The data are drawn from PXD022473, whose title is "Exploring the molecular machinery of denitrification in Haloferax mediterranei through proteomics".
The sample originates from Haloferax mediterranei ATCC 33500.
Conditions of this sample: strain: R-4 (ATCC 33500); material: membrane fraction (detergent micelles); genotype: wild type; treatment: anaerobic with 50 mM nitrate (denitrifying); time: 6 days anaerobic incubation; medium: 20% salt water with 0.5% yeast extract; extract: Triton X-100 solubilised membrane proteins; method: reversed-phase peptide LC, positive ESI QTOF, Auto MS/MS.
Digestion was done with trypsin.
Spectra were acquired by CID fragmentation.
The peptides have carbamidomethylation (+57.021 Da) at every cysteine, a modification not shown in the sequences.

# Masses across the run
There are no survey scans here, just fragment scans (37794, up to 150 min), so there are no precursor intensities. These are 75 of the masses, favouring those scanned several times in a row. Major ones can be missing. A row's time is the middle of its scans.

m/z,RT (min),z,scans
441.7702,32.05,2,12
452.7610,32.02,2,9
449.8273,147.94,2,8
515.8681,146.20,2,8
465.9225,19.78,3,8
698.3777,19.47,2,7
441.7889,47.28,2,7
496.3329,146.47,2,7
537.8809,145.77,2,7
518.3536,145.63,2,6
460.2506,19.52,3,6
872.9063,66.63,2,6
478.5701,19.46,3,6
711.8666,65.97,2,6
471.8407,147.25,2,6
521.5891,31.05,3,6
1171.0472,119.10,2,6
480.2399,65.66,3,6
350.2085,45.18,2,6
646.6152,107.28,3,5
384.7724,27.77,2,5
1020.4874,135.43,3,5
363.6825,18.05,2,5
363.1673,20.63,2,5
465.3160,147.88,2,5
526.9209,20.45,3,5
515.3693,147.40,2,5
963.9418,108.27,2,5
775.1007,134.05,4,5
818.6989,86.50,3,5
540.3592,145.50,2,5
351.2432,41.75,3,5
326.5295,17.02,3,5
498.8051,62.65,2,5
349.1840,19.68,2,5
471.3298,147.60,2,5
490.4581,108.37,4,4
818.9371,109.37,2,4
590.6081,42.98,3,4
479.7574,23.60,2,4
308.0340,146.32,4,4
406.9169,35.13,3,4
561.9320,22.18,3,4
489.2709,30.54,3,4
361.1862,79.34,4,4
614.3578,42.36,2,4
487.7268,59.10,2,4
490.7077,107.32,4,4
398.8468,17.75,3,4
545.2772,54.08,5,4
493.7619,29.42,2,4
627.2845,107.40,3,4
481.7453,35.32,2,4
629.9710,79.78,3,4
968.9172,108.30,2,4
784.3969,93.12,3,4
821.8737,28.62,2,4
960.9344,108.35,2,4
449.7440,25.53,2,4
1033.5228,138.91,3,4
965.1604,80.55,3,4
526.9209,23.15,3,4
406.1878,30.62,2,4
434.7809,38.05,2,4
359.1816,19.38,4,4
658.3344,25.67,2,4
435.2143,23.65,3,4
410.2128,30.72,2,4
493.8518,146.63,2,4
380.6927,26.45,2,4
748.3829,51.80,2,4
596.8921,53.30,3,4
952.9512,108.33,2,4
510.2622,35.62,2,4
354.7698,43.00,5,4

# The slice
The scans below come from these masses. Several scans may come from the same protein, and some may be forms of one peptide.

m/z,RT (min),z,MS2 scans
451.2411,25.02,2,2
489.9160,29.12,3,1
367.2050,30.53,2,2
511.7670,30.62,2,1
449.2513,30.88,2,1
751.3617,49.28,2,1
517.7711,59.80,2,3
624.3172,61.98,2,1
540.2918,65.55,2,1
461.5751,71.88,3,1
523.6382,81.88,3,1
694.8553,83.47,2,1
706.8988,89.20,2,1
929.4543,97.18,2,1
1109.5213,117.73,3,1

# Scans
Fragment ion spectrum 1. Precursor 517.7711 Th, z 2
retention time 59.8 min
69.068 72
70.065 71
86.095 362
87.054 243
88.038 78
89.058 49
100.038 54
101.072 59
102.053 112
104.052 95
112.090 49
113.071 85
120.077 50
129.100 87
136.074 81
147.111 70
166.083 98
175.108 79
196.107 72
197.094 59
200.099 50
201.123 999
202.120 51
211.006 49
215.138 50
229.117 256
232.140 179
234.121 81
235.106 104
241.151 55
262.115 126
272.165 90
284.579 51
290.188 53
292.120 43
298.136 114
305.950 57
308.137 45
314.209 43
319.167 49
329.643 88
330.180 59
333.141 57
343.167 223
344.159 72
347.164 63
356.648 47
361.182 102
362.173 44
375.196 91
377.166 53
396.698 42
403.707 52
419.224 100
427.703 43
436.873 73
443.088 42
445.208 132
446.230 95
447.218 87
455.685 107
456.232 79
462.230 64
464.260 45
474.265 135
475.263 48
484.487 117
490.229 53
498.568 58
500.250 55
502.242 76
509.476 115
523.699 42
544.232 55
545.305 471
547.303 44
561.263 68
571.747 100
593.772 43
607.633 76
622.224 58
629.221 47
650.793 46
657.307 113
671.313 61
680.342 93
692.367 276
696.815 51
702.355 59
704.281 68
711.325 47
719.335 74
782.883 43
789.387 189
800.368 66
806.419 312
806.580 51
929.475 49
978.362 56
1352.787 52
Peak annotations: y2 +GR at 232.140, y3 +E at 361.182, y4 +L at 474.265, y5 +A at 545.305, y6 +F at 692.367, y7 +N at 806.419, y7++ at 403.707, b2 +DL at 229.117, b3 +N at 343.167, b4 +F at 490.229, b5 +A at 561.263, y3-NH3 at 344.159, y7-NH3 at 789.387, b5-NH3 at 544.232, a1 at 88.038, a2 at 201.123, a4 at 462.230, imm(L/I) at 86.095, imm(N) at 87.054, imm(E) at 102.053
Ranked matches:
* DLNFALEGR (99%)
Protein: RecJ like exonuclease (HFX_1016, I3R3C4)

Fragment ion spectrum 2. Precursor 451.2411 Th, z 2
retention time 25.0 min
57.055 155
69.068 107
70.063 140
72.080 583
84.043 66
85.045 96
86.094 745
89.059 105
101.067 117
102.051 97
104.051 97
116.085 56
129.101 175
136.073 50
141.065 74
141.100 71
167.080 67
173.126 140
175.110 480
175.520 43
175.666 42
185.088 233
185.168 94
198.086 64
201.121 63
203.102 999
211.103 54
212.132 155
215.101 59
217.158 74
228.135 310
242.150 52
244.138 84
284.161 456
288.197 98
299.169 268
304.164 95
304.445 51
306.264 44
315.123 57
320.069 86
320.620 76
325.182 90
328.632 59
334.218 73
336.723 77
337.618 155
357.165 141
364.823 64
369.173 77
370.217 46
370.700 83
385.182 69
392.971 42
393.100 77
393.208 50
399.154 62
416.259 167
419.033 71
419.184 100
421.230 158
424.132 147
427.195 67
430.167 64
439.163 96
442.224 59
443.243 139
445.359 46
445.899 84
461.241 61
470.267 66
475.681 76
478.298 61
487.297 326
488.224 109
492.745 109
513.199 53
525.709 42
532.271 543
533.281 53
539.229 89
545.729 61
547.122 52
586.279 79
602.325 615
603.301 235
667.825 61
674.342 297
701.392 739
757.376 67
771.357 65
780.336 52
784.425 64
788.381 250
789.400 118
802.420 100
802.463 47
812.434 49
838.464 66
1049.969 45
Peak annotations: y2 +ER at 304.164, y3 +D at 419.184, y4 +L at 532.271, y5 +A at 603.301, y6 +A at 674.342, y7 +N at 788.381, b2 +IN at 228.135, b3 +A at 299.169, y5-NH3 at 586.279, y7-NH3 at 771.357, b2-NH3 at 211.103, precursor-H2O++ at 442.224, imm(E-H2O) at 84.043, imm(L/I) at 86.094
Ranked matches:
* INAALDER (99%)
Protein: RecJ like exonuclease (HFX_1016, I3R3C4)

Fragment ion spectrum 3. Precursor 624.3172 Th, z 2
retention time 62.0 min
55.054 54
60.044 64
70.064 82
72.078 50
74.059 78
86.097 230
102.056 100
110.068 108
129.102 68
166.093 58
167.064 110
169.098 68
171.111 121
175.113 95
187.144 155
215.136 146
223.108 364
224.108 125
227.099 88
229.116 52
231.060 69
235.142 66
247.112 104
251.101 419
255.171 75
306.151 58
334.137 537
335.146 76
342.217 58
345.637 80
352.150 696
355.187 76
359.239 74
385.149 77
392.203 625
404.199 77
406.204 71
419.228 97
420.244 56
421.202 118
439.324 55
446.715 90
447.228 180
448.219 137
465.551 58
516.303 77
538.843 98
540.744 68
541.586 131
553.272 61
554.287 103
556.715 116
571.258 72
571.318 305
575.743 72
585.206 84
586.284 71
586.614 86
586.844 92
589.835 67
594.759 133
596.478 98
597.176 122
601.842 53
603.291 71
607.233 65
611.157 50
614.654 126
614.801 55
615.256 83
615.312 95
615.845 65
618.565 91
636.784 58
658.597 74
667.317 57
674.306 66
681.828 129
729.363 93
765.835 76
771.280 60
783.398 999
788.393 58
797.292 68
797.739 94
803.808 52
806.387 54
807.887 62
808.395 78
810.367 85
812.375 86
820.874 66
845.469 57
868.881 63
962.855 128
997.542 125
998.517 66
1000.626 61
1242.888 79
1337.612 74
Peak annotations: y3 +ALR at 359.239, y5 +PD at 571.318, y7 +PD at 783.398, y7++ at 392.203, b2 +SY at 251.101, b3 +T at 352.150, y3-NH3 at 342.217, y5-NH3 at 554.287, b3-H2O at 334.137, b4-H2O at 447.228, a1 at 60.044, a2 at 223.108, precursor-H2O++ at 615.312, imm(P) at 70.064, imm(T) at 74.059, imm(L/I) at 86.097
Ranked matches:
* SYTLPDPDALR (99%)
Protein: DUF7982 domain-containing protein (HFX_2228, I3R6Q7)

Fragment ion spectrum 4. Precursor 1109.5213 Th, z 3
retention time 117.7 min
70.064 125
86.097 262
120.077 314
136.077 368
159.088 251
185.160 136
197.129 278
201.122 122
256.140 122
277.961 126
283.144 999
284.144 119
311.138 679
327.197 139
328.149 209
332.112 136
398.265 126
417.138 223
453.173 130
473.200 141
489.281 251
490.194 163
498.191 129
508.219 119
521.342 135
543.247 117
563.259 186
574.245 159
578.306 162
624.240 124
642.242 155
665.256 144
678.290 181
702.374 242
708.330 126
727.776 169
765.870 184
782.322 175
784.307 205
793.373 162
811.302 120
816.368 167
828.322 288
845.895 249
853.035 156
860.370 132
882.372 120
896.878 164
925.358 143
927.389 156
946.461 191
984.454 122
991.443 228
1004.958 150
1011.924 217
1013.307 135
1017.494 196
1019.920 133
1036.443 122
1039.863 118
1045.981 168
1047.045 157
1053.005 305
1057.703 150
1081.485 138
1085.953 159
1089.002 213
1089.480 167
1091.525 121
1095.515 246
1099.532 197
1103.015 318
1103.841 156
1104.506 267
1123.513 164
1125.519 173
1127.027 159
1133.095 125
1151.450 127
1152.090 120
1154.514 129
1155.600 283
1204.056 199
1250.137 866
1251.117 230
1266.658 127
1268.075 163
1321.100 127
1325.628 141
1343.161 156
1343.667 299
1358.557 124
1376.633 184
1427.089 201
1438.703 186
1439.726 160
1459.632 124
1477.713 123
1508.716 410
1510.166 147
Peak annotations: y6 at 702.374, y10 at 1155.600, y10++ at 578.306, y17++ at 1017.494, y18++ +G at 1045.981, y20++ +VI at 1152.090, y22++ +PV at 1250.137, y23++ +W at 1343.161, y26++ +TDD at 1508.716, b2 +FY at 311.138, b5 +TDD at 642.242, b6 +W at 828.322, b7 +P at 925.358, b9 +VV at 1123.513, b5-H2O at 624.240, b17-H2O++ at 984.454, a2 at 283.144, a9 at 1095.515, precursor-NH3+++ at 1103.841, DDW internal at 417.138, imm(P) at 70.064, imm(L/I) at 86.097, imm(Y) at 136.077, y23++ isotope at 1343.667
Ranked matches:
* FYTDDWPVVIGDIDHDPWPIQDVDAEIR (90%)
Protein: DUF2071 domain-containing protein (HFX_0955, I3R364)

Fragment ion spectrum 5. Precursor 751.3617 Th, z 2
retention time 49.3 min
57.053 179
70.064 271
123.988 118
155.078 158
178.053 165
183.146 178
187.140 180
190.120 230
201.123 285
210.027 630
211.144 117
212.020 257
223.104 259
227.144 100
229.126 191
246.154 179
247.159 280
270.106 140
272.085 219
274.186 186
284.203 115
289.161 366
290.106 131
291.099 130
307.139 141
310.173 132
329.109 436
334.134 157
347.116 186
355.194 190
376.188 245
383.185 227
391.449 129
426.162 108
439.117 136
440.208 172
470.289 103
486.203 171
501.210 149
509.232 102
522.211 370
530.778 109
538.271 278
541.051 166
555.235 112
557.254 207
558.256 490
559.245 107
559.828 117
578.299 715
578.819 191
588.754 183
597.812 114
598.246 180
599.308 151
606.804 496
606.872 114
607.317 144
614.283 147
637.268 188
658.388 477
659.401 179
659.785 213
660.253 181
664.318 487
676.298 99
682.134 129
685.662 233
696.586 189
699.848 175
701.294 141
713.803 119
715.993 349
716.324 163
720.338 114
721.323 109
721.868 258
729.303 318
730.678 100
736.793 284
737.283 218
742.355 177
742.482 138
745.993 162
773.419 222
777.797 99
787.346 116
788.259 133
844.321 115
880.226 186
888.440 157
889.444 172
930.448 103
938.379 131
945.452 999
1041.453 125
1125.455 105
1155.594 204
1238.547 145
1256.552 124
Peak annotations: y2 +AR at 246.154, y6 at 658.388, y7 +D at 773.419, y8 +D at 888.440, y9 +G at 945.452, y11 +PL at 1155.594, y11++ at 578.299, y12++ +G at 606.804, y13++ +D at 664.318, b4 at 347.116, b6 +PL at 557.254, b7 +G at 614.283, b8 +D at 729.303, b9 +D at 844.321, b13 at 1256.552, y2-NH3 at 229.126, y12-H2O++ at 597.812, b3-H2O at 272.085, b4-H2O at 329.109, b5-H2O at 426.162, b12-H2O at 1125.455, b13-H2O at 1238.547, precursor-H2O++ at 742.355, DGP internal at 270.106, imm(P) at 70.064, y8 isotope at 889.444
Ranked matches:
* SSDGPLGDDPTTLAR (99%)
Protein: DUF7982 domain-containing protein (HFX_2228, I3R6Q7)

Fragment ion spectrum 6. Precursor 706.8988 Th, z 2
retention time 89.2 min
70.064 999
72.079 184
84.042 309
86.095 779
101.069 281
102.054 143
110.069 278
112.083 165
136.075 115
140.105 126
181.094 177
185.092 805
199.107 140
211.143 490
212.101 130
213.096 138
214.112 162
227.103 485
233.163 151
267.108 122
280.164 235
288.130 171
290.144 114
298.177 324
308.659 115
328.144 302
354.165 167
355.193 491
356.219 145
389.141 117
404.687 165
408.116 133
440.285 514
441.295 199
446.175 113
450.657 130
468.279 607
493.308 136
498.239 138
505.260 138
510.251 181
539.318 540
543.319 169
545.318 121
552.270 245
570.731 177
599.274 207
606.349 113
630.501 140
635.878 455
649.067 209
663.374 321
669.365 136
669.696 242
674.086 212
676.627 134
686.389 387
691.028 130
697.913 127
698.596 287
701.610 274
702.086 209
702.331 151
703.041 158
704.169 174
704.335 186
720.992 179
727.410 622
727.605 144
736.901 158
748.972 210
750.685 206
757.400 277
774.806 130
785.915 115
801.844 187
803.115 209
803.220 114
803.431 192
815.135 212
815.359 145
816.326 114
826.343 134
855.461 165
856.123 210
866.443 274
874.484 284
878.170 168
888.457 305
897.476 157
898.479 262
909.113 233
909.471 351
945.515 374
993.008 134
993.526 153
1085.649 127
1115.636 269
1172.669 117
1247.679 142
Peak annotations: y6 at 727.410, y7 +F at 874.484, y8 +A at 945.515, y10 +GL at 1115.636, y12++ +PI at 663.374, b2 +SP at 185.092, b3 +I at 298.177, b4 +G at 355.193, b5 +L at 468.279, b6 +A at 539.318, b7 +F at 686.389, y11-NH3++ at 606.349, b3-H2O at 280.164, b10-H2O at 993.526, a5 at 440.285, imm(P) at 70.064, imm(V) at 72.079, imm(L/I) at 86.095, imm(E) at 102.054
Ranked matches:
* SPIGLAFPEVNLR (99%)
Protein: DUF2071 domain-containing protein (HFX_0955, I3R364)

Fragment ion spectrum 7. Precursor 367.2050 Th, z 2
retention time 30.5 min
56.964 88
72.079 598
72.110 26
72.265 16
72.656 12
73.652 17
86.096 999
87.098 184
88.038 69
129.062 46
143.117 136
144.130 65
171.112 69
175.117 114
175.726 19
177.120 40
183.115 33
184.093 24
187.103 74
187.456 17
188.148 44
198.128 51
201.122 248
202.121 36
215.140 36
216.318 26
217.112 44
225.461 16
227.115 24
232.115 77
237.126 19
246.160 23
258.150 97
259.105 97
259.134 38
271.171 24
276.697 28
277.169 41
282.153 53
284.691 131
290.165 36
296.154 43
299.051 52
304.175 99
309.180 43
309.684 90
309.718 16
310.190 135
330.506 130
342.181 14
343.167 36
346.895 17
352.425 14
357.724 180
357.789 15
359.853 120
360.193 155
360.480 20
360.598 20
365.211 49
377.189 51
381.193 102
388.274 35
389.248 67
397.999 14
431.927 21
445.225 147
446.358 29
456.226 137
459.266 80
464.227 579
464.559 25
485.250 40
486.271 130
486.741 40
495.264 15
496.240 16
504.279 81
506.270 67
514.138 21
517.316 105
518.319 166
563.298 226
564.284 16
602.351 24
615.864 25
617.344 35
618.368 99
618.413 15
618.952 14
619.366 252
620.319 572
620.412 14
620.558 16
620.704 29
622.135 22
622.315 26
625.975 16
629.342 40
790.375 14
Peak annotations: y1 +R at 175.117, y2 +A at 246.160, y4 +SM at 464.227, y5 +V at 563.298, y5++ at 282.153, y6 +G at 620.319, b2 +LG at 171.112, a2 at 143.117, imm(V) at 72.079, imm(L/I) at 86.096, imm(L/I) isotope at 87.098
Ranked matches:
* LGVSMAR (90%)
Protein: DUF2071 domain-containing protein (HFX_0955, I3R364)

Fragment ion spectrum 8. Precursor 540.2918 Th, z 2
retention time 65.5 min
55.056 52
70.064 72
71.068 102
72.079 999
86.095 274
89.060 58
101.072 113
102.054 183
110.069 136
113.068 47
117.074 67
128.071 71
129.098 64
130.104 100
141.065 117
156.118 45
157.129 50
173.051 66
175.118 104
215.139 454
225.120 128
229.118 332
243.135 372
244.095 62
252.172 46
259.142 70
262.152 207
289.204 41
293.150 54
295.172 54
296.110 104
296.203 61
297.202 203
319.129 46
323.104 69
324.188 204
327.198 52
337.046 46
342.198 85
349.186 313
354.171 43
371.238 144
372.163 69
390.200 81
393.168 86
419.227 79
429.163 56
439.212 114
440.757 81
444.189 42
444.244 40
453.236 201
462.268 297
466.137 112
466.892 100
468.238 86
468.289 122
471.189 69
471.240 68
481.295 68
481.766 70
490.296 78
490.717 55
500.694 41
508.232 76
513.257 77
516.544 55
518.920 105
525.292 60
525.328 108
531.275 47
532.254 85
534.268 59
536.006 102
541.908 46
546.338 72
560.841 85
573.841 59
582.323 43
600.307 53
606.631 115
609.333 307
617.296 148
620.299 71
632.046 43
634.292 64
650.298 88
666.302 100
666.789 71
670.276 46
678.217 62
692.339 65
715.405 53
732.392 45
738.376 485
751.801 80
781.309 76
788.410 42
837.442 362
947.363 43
Peak annotations: y1 +R at 175.118, y2 +S at 262.152, y3 +S at 349.186, y4 +L at 462.268, y5 +F at 609.333, y6 +E at 738.376, y7 +V at 837.442, y7++ at 419.227, b2 +EL at 243.135, b3 +V at 342.198, b4 +E at 471.240, b2-H2O at 225.120, b3-H2O at 324.188, b4-H2O at 453.236, b5-H2O at 600.307, a1 at 102.054, a2 at 215.139, precursor-H2O++ at 531.275, VE internal at 229.118, EFL internal at 390.200, imm(V) at 72.079, imm(L/I) at 86.095
Ranked matches:
* ELVEFLSSR (99%)
Protein: RecJ like exonuclease (HFX_1016, I3R3C4)

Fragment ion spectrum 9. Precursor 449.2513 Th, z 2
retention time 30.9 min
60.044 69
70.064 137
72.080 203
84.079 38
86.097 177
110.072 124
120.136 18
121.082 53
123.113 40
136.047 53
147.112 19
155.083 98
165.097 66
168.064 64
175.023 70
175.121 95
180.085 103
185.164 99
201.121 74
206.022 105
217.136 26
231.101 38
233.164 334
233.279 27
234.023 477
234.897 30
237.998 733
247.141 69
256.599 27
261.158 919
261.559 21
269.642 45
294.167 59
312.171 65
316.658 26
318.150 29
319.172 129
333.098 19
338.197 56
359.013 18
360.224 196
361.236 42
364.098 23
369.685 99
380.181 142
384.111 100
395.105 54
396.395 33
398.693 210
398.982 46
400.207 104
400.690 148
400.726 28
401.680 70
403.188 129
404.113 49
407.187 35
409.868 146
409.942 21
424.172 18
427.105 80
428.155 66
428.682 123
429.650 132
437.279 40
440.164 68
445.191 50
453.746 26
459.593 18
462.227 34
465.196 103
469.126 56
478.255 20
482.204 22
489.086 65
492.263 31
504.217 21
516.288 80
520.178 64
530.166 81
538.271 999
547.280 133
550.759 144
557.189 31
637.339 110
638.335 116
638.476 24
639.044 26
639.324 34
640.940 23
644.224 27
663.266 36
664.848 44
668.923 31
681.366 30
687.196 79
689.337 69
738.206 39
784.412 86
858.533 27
Peak annotations: y1 +R at 175.121, y4 +PEH at 538.271, y4++ at 269.642, y5 +V at 637.339, y5++ at 319.172, y6 +F at 784.412, b2 +LF at 261.158, b3 +V at 360.224, y2-H2O at 294.167, a2 at 233.164, imm(P) at 70.064, imm(V) at 72.080, imm(L/I) at 86.097, imm(H) at 110.072
Ranked matches:
* LFVPEHR (60%)
Protein: DUF7982 domain-containing protein (HFX_2228, I3R6Q7), if the peptide is right

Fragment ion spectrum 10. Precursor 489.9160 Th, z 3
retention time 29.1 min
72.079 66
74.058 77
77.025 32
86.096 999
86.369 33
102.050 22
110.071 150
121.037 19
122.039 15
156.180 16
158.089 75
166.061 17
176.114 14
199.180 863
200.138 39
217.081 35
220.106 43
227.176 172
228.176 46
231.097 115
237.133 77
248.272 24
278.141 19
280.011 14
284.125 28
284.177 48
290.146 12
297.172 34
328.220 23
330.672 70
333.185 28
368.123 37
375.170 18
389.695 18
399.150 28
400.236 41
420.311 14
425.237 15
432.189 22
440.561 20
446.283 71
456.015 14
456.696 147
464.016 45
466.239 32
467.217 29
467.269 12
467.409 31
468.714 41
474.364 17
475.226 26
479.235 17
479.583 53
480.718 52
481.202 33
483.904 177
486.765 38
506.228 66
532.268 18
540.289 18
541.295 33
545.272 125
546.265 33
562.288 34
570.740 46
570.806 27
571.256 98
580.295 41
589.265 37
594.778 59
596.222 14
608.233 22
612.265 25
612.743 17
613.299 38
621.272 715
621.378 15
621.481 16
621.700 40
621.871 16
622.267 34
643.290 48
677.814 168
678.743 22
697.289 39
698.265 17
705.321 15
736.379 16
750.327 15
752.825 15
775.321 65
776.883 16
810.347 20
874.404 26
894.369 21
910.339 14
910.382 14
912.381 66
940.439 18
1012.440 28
Peak annotations: y3 +ASR at 333.185, y5 +PD at 545.272, y7 +DD at 775.321, y8 +H at 912.381, y8++ at 456.696, y9++ +V at 506.228, y10++ +E at 570.740, y11++ +T at 621.272, y12++ +I at 677.814, b2 +LI at 227.176, b3 +T at 328.220, y1-NH3 at 158.089, y8-H2O at 894.369, y11-H2O++ at 612.265, b11-H2O++ at 594.778, a2 at 199.180, precursor-H2O+++ at 483.904, TE internal at 231.097, VH internal at 237.133, PDA internal at 284.125, HDD internal at 368.123, DPDA internal at 399.150, EVHD internal at 481.202, imm(V) at 72.079, imm(L/I) at 86.096, imm(H) at 110.071
Ranked matches:
* LITEVHDDPDASR (90%)
Protein: RecJ like exonuclease (HFX_1016, I3R3C4)

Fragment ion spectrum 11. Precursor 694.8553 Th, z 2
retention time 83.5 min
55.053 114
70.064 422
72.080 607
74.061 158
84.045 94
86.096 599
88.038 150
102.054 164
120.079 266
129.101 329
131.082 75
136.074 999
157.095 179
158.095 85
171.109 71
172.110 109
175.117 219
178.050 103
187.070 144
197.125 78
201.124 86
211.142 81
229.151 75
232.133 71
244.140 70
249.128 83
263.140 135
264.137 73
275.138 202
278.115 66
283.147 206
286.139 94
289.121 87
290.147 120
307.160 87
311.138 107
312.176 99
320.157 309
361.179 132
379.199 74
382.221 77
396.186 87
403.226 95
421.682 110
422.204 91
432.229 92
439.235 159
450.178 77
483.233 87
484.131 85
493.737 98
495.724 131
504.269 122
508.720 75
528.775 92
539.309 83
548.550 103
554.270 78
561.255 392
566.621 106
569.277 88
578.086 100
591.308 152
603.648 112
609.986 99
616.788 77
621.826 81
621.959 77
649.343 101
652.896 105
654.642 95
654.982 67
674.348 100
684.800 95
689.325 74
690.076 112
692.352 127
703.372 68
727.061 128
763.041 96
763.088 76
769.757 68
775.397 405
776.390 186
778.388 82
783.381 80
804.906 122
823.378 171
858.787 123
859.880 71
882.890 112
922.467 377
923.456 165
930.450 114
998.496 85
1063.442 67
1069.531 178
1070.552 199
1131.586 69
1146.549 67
Peak annotations: y1 +R at 175.117, y2 +D at 290.147, y3 +A at 361.179, y4 +A at 432.229, y5 +E at 561.255, y6 +L at 674.348, y7 +T at 775.397, y8 +F at 922.467, y9 +F at 1069.531, b2 +GV at 157.095, b3 +Y at 320.157, y1-NH3 at 158.095, y7-H2O++ at 379.199, a2 at 129.101, imm(V) at 72.080, imm(T) at 74.061, imm(E-H2O) at 84.045, imm(L/I) at 86.096, imm(E) at 102.054, imm(F) at 120.079, imm(Y) at 136.074
Ranked matches:
* GVYFFTLEAADR (90%)
Protein: DUF2071 domain-containing protein (HFX_0955, I3R364)

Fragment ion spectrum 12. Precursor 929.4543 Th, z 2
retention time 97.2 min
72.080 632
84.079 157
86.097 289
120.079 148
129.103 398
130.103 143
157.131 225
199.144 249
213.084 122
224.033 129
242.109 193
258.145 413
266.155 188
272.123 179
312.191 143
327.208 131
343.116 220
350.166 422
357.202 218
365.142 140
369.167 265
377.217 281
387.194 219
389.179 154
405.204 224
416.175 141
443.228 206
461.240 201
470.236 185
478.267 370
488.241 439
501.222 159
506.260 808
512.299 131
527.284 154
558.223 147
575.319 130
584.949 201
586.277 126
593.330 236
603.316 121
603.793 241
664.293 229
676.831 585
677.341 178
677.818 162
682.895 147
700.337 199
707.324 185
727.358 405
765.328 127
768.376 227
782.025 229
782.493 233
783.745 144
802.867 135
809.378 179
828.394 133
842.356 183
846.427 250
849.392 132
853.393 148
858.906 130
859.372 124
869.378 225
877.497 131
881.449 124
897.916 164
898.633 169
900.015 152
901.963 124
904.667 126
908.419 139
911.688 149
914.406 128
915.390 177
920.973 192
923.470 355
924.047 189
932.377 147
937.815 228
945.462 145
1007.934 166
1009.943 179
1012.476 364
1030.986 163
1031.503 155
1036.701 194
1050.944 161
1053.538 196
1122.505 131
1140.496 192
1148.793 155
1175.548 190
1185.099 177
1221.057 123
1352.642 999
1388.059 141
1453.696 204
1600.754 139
Peak annotations: y6 at 842.356, y8 +GL at 1012.476, y12 at 1352.642, y12++ at 676.831, y13 +T at 1453.696, y13++ at 727.358, y14 +F at 1600.754, b3 +GVT at 258.145, b5 +FT at 506.260, b6 +P at 603.316, b9 +SGV at 846.427, b5-H2O at 488.241, a2 at 129.103, a5 at 478.267, a6 at 575.319, imm(V) at 72.080, imm(L/I) at 86.097, imm(F) at 120.079
Ranked matches:
* GVTFTPSGVGLFDEFER (90%)
Protein: DUF7982 domain-containing protein (HFX_2228, I3R6Q7)

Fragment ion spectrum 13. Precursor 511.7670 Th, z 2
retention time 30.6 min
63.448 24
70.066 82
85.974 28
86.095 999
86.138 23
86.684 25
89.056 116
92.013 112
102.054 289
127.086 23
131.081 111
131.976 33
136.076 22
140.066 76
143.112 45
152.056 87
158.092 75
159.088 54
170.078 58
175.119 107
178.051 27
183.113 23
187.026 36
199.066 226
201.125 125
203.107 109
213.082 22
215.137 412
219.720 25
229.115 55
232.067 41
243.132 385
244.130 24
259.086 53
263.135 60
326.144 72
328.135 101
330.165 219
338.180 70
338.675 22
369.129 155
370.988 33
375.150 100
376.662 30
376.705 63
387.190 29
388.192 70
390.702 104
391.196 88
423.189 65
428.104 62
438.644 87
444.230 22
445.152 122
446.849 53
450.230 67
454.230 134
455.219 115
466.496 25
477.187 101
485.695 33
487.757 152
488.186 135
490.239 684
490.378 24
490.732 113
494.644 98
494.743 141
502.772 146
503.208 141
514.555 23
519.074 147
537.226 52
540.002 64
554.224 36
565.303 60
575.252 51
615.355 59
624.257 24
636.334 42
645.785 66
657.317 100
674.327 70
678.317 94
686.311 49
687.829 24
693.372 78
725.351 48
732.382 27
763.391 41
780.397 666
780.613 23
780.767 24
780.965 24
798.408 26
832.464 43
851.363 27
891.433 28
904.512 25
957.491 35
Peak annotations: y1 +R at 175.119, y2 +Y at 338.180, y4 +NL at 565.303, y5 +A at 636.334, y6 +G at 693.372, y7 +S at 780.397, y7++ at 390.702, y8++ +E at 455.219, b2 +LE at 243.132, b3 +S at 330.165, b4 +G at 387.190, y1-NH3 at 158.092, y6-NH3++ at 338.675, y8-H2O at 891.433, a2 at 215.137, NLY internal at 391.196, imm(L/I) at 86.095, imm(E) at 102.054, imm(Y) at 136.076
Ranked matches:
* LESGANLYR (99%)
Protein: RecJ like exonuclease (HFX_1016, I3R3C4)

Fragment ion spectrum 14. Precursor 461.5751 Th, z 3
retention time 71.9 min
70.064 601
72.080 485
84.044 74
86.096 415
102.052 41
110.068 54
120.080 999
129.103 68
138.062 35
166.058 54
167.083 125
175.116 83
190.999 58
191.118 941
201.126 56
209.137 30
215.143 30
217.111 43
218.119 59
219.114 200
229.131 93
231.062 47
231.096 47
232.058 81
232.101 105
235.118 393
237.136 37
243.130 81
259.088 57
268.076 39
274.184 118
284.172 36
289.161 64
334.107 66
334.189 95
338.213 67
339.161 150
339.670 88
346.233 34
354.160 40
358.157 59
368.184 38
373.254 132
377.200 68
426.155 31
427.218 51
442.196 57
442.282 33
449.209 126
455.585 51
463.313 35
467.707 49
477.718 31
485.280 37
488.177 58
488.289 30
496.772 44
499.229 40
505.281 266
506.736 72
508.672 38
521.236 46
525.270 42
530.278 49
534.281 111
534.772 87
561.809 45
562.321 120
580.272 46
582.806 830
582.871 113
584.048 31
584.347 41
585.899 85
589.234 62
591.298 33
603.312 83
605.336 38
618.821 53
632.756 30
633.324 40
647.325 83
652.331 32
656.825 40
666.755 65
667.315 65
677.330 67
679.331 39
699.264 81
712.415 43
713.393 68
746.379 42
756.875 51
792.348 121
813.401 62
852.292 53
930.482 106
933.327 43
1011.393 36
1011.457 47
Peak annotations: y1 +R at 175.116, y2 +V at 274.184, y3 +V at 373.254, y4 +D at 488.289, y5 +D at 603.312, y8 +VDL at 930.482, y9++ +H at 534.281, y10++ +P at 582.806, b2 +AF at 219.114, b6 at 667.315, y7-H2O at 813.401, y9-H2O++ at 525.270, y11-H2O++ at 647.325, a2 at 191.118, DD internal at 231.062, PH internal at 235.118, HV internal at 237.136, PHV internal at 334.189, imm(P) at 70.064, imm(V) at 72.080, imm(L/I) at 86.096, imm(H) at 110.068, imm(F) at 120.080
Ranked matches:
* AFPHVDLDDVVR (99%)
Protein: RecJ like exonuclease (HFX_1016, I3R3C4)

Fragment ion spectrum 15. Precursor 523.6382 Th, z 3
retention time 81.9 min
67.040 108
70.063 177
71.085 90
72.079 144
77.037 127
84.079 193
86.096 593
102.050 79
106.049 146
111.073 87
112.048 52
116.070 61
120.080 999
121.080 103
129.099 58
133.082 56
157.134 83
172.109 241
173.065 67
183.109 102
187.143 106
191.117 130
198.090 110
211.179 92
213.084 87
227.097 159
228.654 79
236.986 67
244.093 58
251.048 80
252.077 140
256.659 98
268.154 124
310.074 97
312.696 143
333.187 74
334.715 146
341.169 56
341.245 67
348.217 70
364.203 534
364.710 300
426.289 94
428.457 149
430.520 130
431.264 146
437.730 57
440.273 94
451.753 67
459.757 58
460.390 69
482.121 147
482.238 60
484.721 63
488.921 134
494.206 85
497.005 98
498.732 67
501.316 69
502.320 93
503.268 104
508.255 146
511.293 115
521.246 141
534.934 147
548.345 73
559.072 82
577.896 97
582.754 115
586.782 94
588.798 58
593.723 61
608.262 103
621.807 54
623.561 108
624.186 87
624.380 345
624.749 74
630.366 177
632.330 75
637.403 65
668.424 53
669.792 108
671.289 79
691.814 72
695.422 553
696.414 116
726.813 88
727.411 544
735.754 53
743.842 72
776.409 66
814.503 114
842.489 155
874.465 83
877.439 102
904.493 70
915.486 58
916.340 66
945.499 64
Compared with scan 6, this peptide measures about 156.11 Da heavier. The peaks in common include that scan's y6, y7 and y8. Moved by the same mass: that scan's b4 to 511.293 (b5 here), b5 to 624.380 (b6 here), b6 to 695.422 (b7 here), b7 to 842.489 (b8 here).
Peak annotations: y4 at 501.316, y5 +E at 630.366, y6 +P at 727.411, y6++ at 364.203, y7 +F at 874.465, y8 +A at 945.499, b5 at 511.293, b6 +L at 624.380, b6++ at 312.696, b7 +A at 695.422, b7++ at 348.217, b8 +F at 842.489, imm(P) at 70.063, imm(V) at 72.079, imm(L/I) at 86.096, imm(F) at 120.080
Ranked matches:
* RSPIGLAFPEVNLR (90%)
Protein: DUF2071 domain-containing protein (HFX_0955, I3R364)

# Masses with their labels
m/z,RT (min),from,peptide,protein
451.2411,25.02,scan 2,INAALDER,RecJ like exonuclease (I3R3C4)
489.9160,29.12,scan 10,LITEVHDDPDASR,RecJ like exonuclease (I3R3C4)
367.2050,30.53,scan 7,LGVSMAR,DUF2071 domain-containing protein (I3R364)
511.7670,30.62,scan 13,LESGANLYR,RecJ like exonuclease (I3R3C4)
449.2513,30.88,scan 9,LFVPEHR (uncertain),"DUF7982 domain-containing protein (I3R6Q7), if the peptide is right"
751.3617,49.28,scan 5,SSDGPLGDDPTTLAR,DUF7982 domain-containing protein (I3R6Q7)
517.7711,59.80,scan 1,DLNFALEGR,RecJ like exonuclease (I3R3C4)
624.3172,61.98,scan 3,SYTLPDPDALR,DUF7982 domain-containing protein (I3R6Q7)
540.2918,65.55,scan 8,ELVEFLSSR,RecJ like exonuclease (I3R3C4)
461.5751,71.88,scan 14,AFPHVDLDDVVR,RecJ like exonuclease (I3R3C4)
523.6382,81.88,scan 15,RSPIGLAFPEVNLR,DUF2071 domain-containing protein (I3R364)
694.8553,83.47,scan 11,GVYFFTLEAADR,DUF2071 domain-containing protein (I3R364)
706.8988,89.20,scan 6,SPIGLAFPEVNLR,DUF2071 domain-containing protein (I3R364)
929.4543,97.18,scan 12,GVTFTPSGVGLFDEFER,DUF7982 domain-containing protein (I3R6Q7)
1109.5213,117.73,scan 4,FYTDDWPVVIGDIDHDPWPIQDVDAEIR,DUF2071 domain-containing protein (I3R364)

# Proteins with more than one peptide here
- Scans 1, 2, 8, 10, 13 and 14: 6 peptides of RecJ like exonuclease (HFX_1016, I3R3C4). These scans cover residues 165-176, 210-217, 280-292, 313-321, 483-491 and 512-520 of its 633 residues.
- Scans 3, 5 and 12: 3 peptides of DUF7982 domain-containing protein (HFX_2228, I3R6Q7). These scans cover residues 158-168 and 181-212 of its 336 residues. Scan 9 may belong here too.
- Scans 4, 6, 7, 11 and 15: 5 peptides of DUF2071 domain-containing protein (HFX_0955, I3R364). These scans cover residues 56-69, 81-99 and 165-192 of its 228 residues.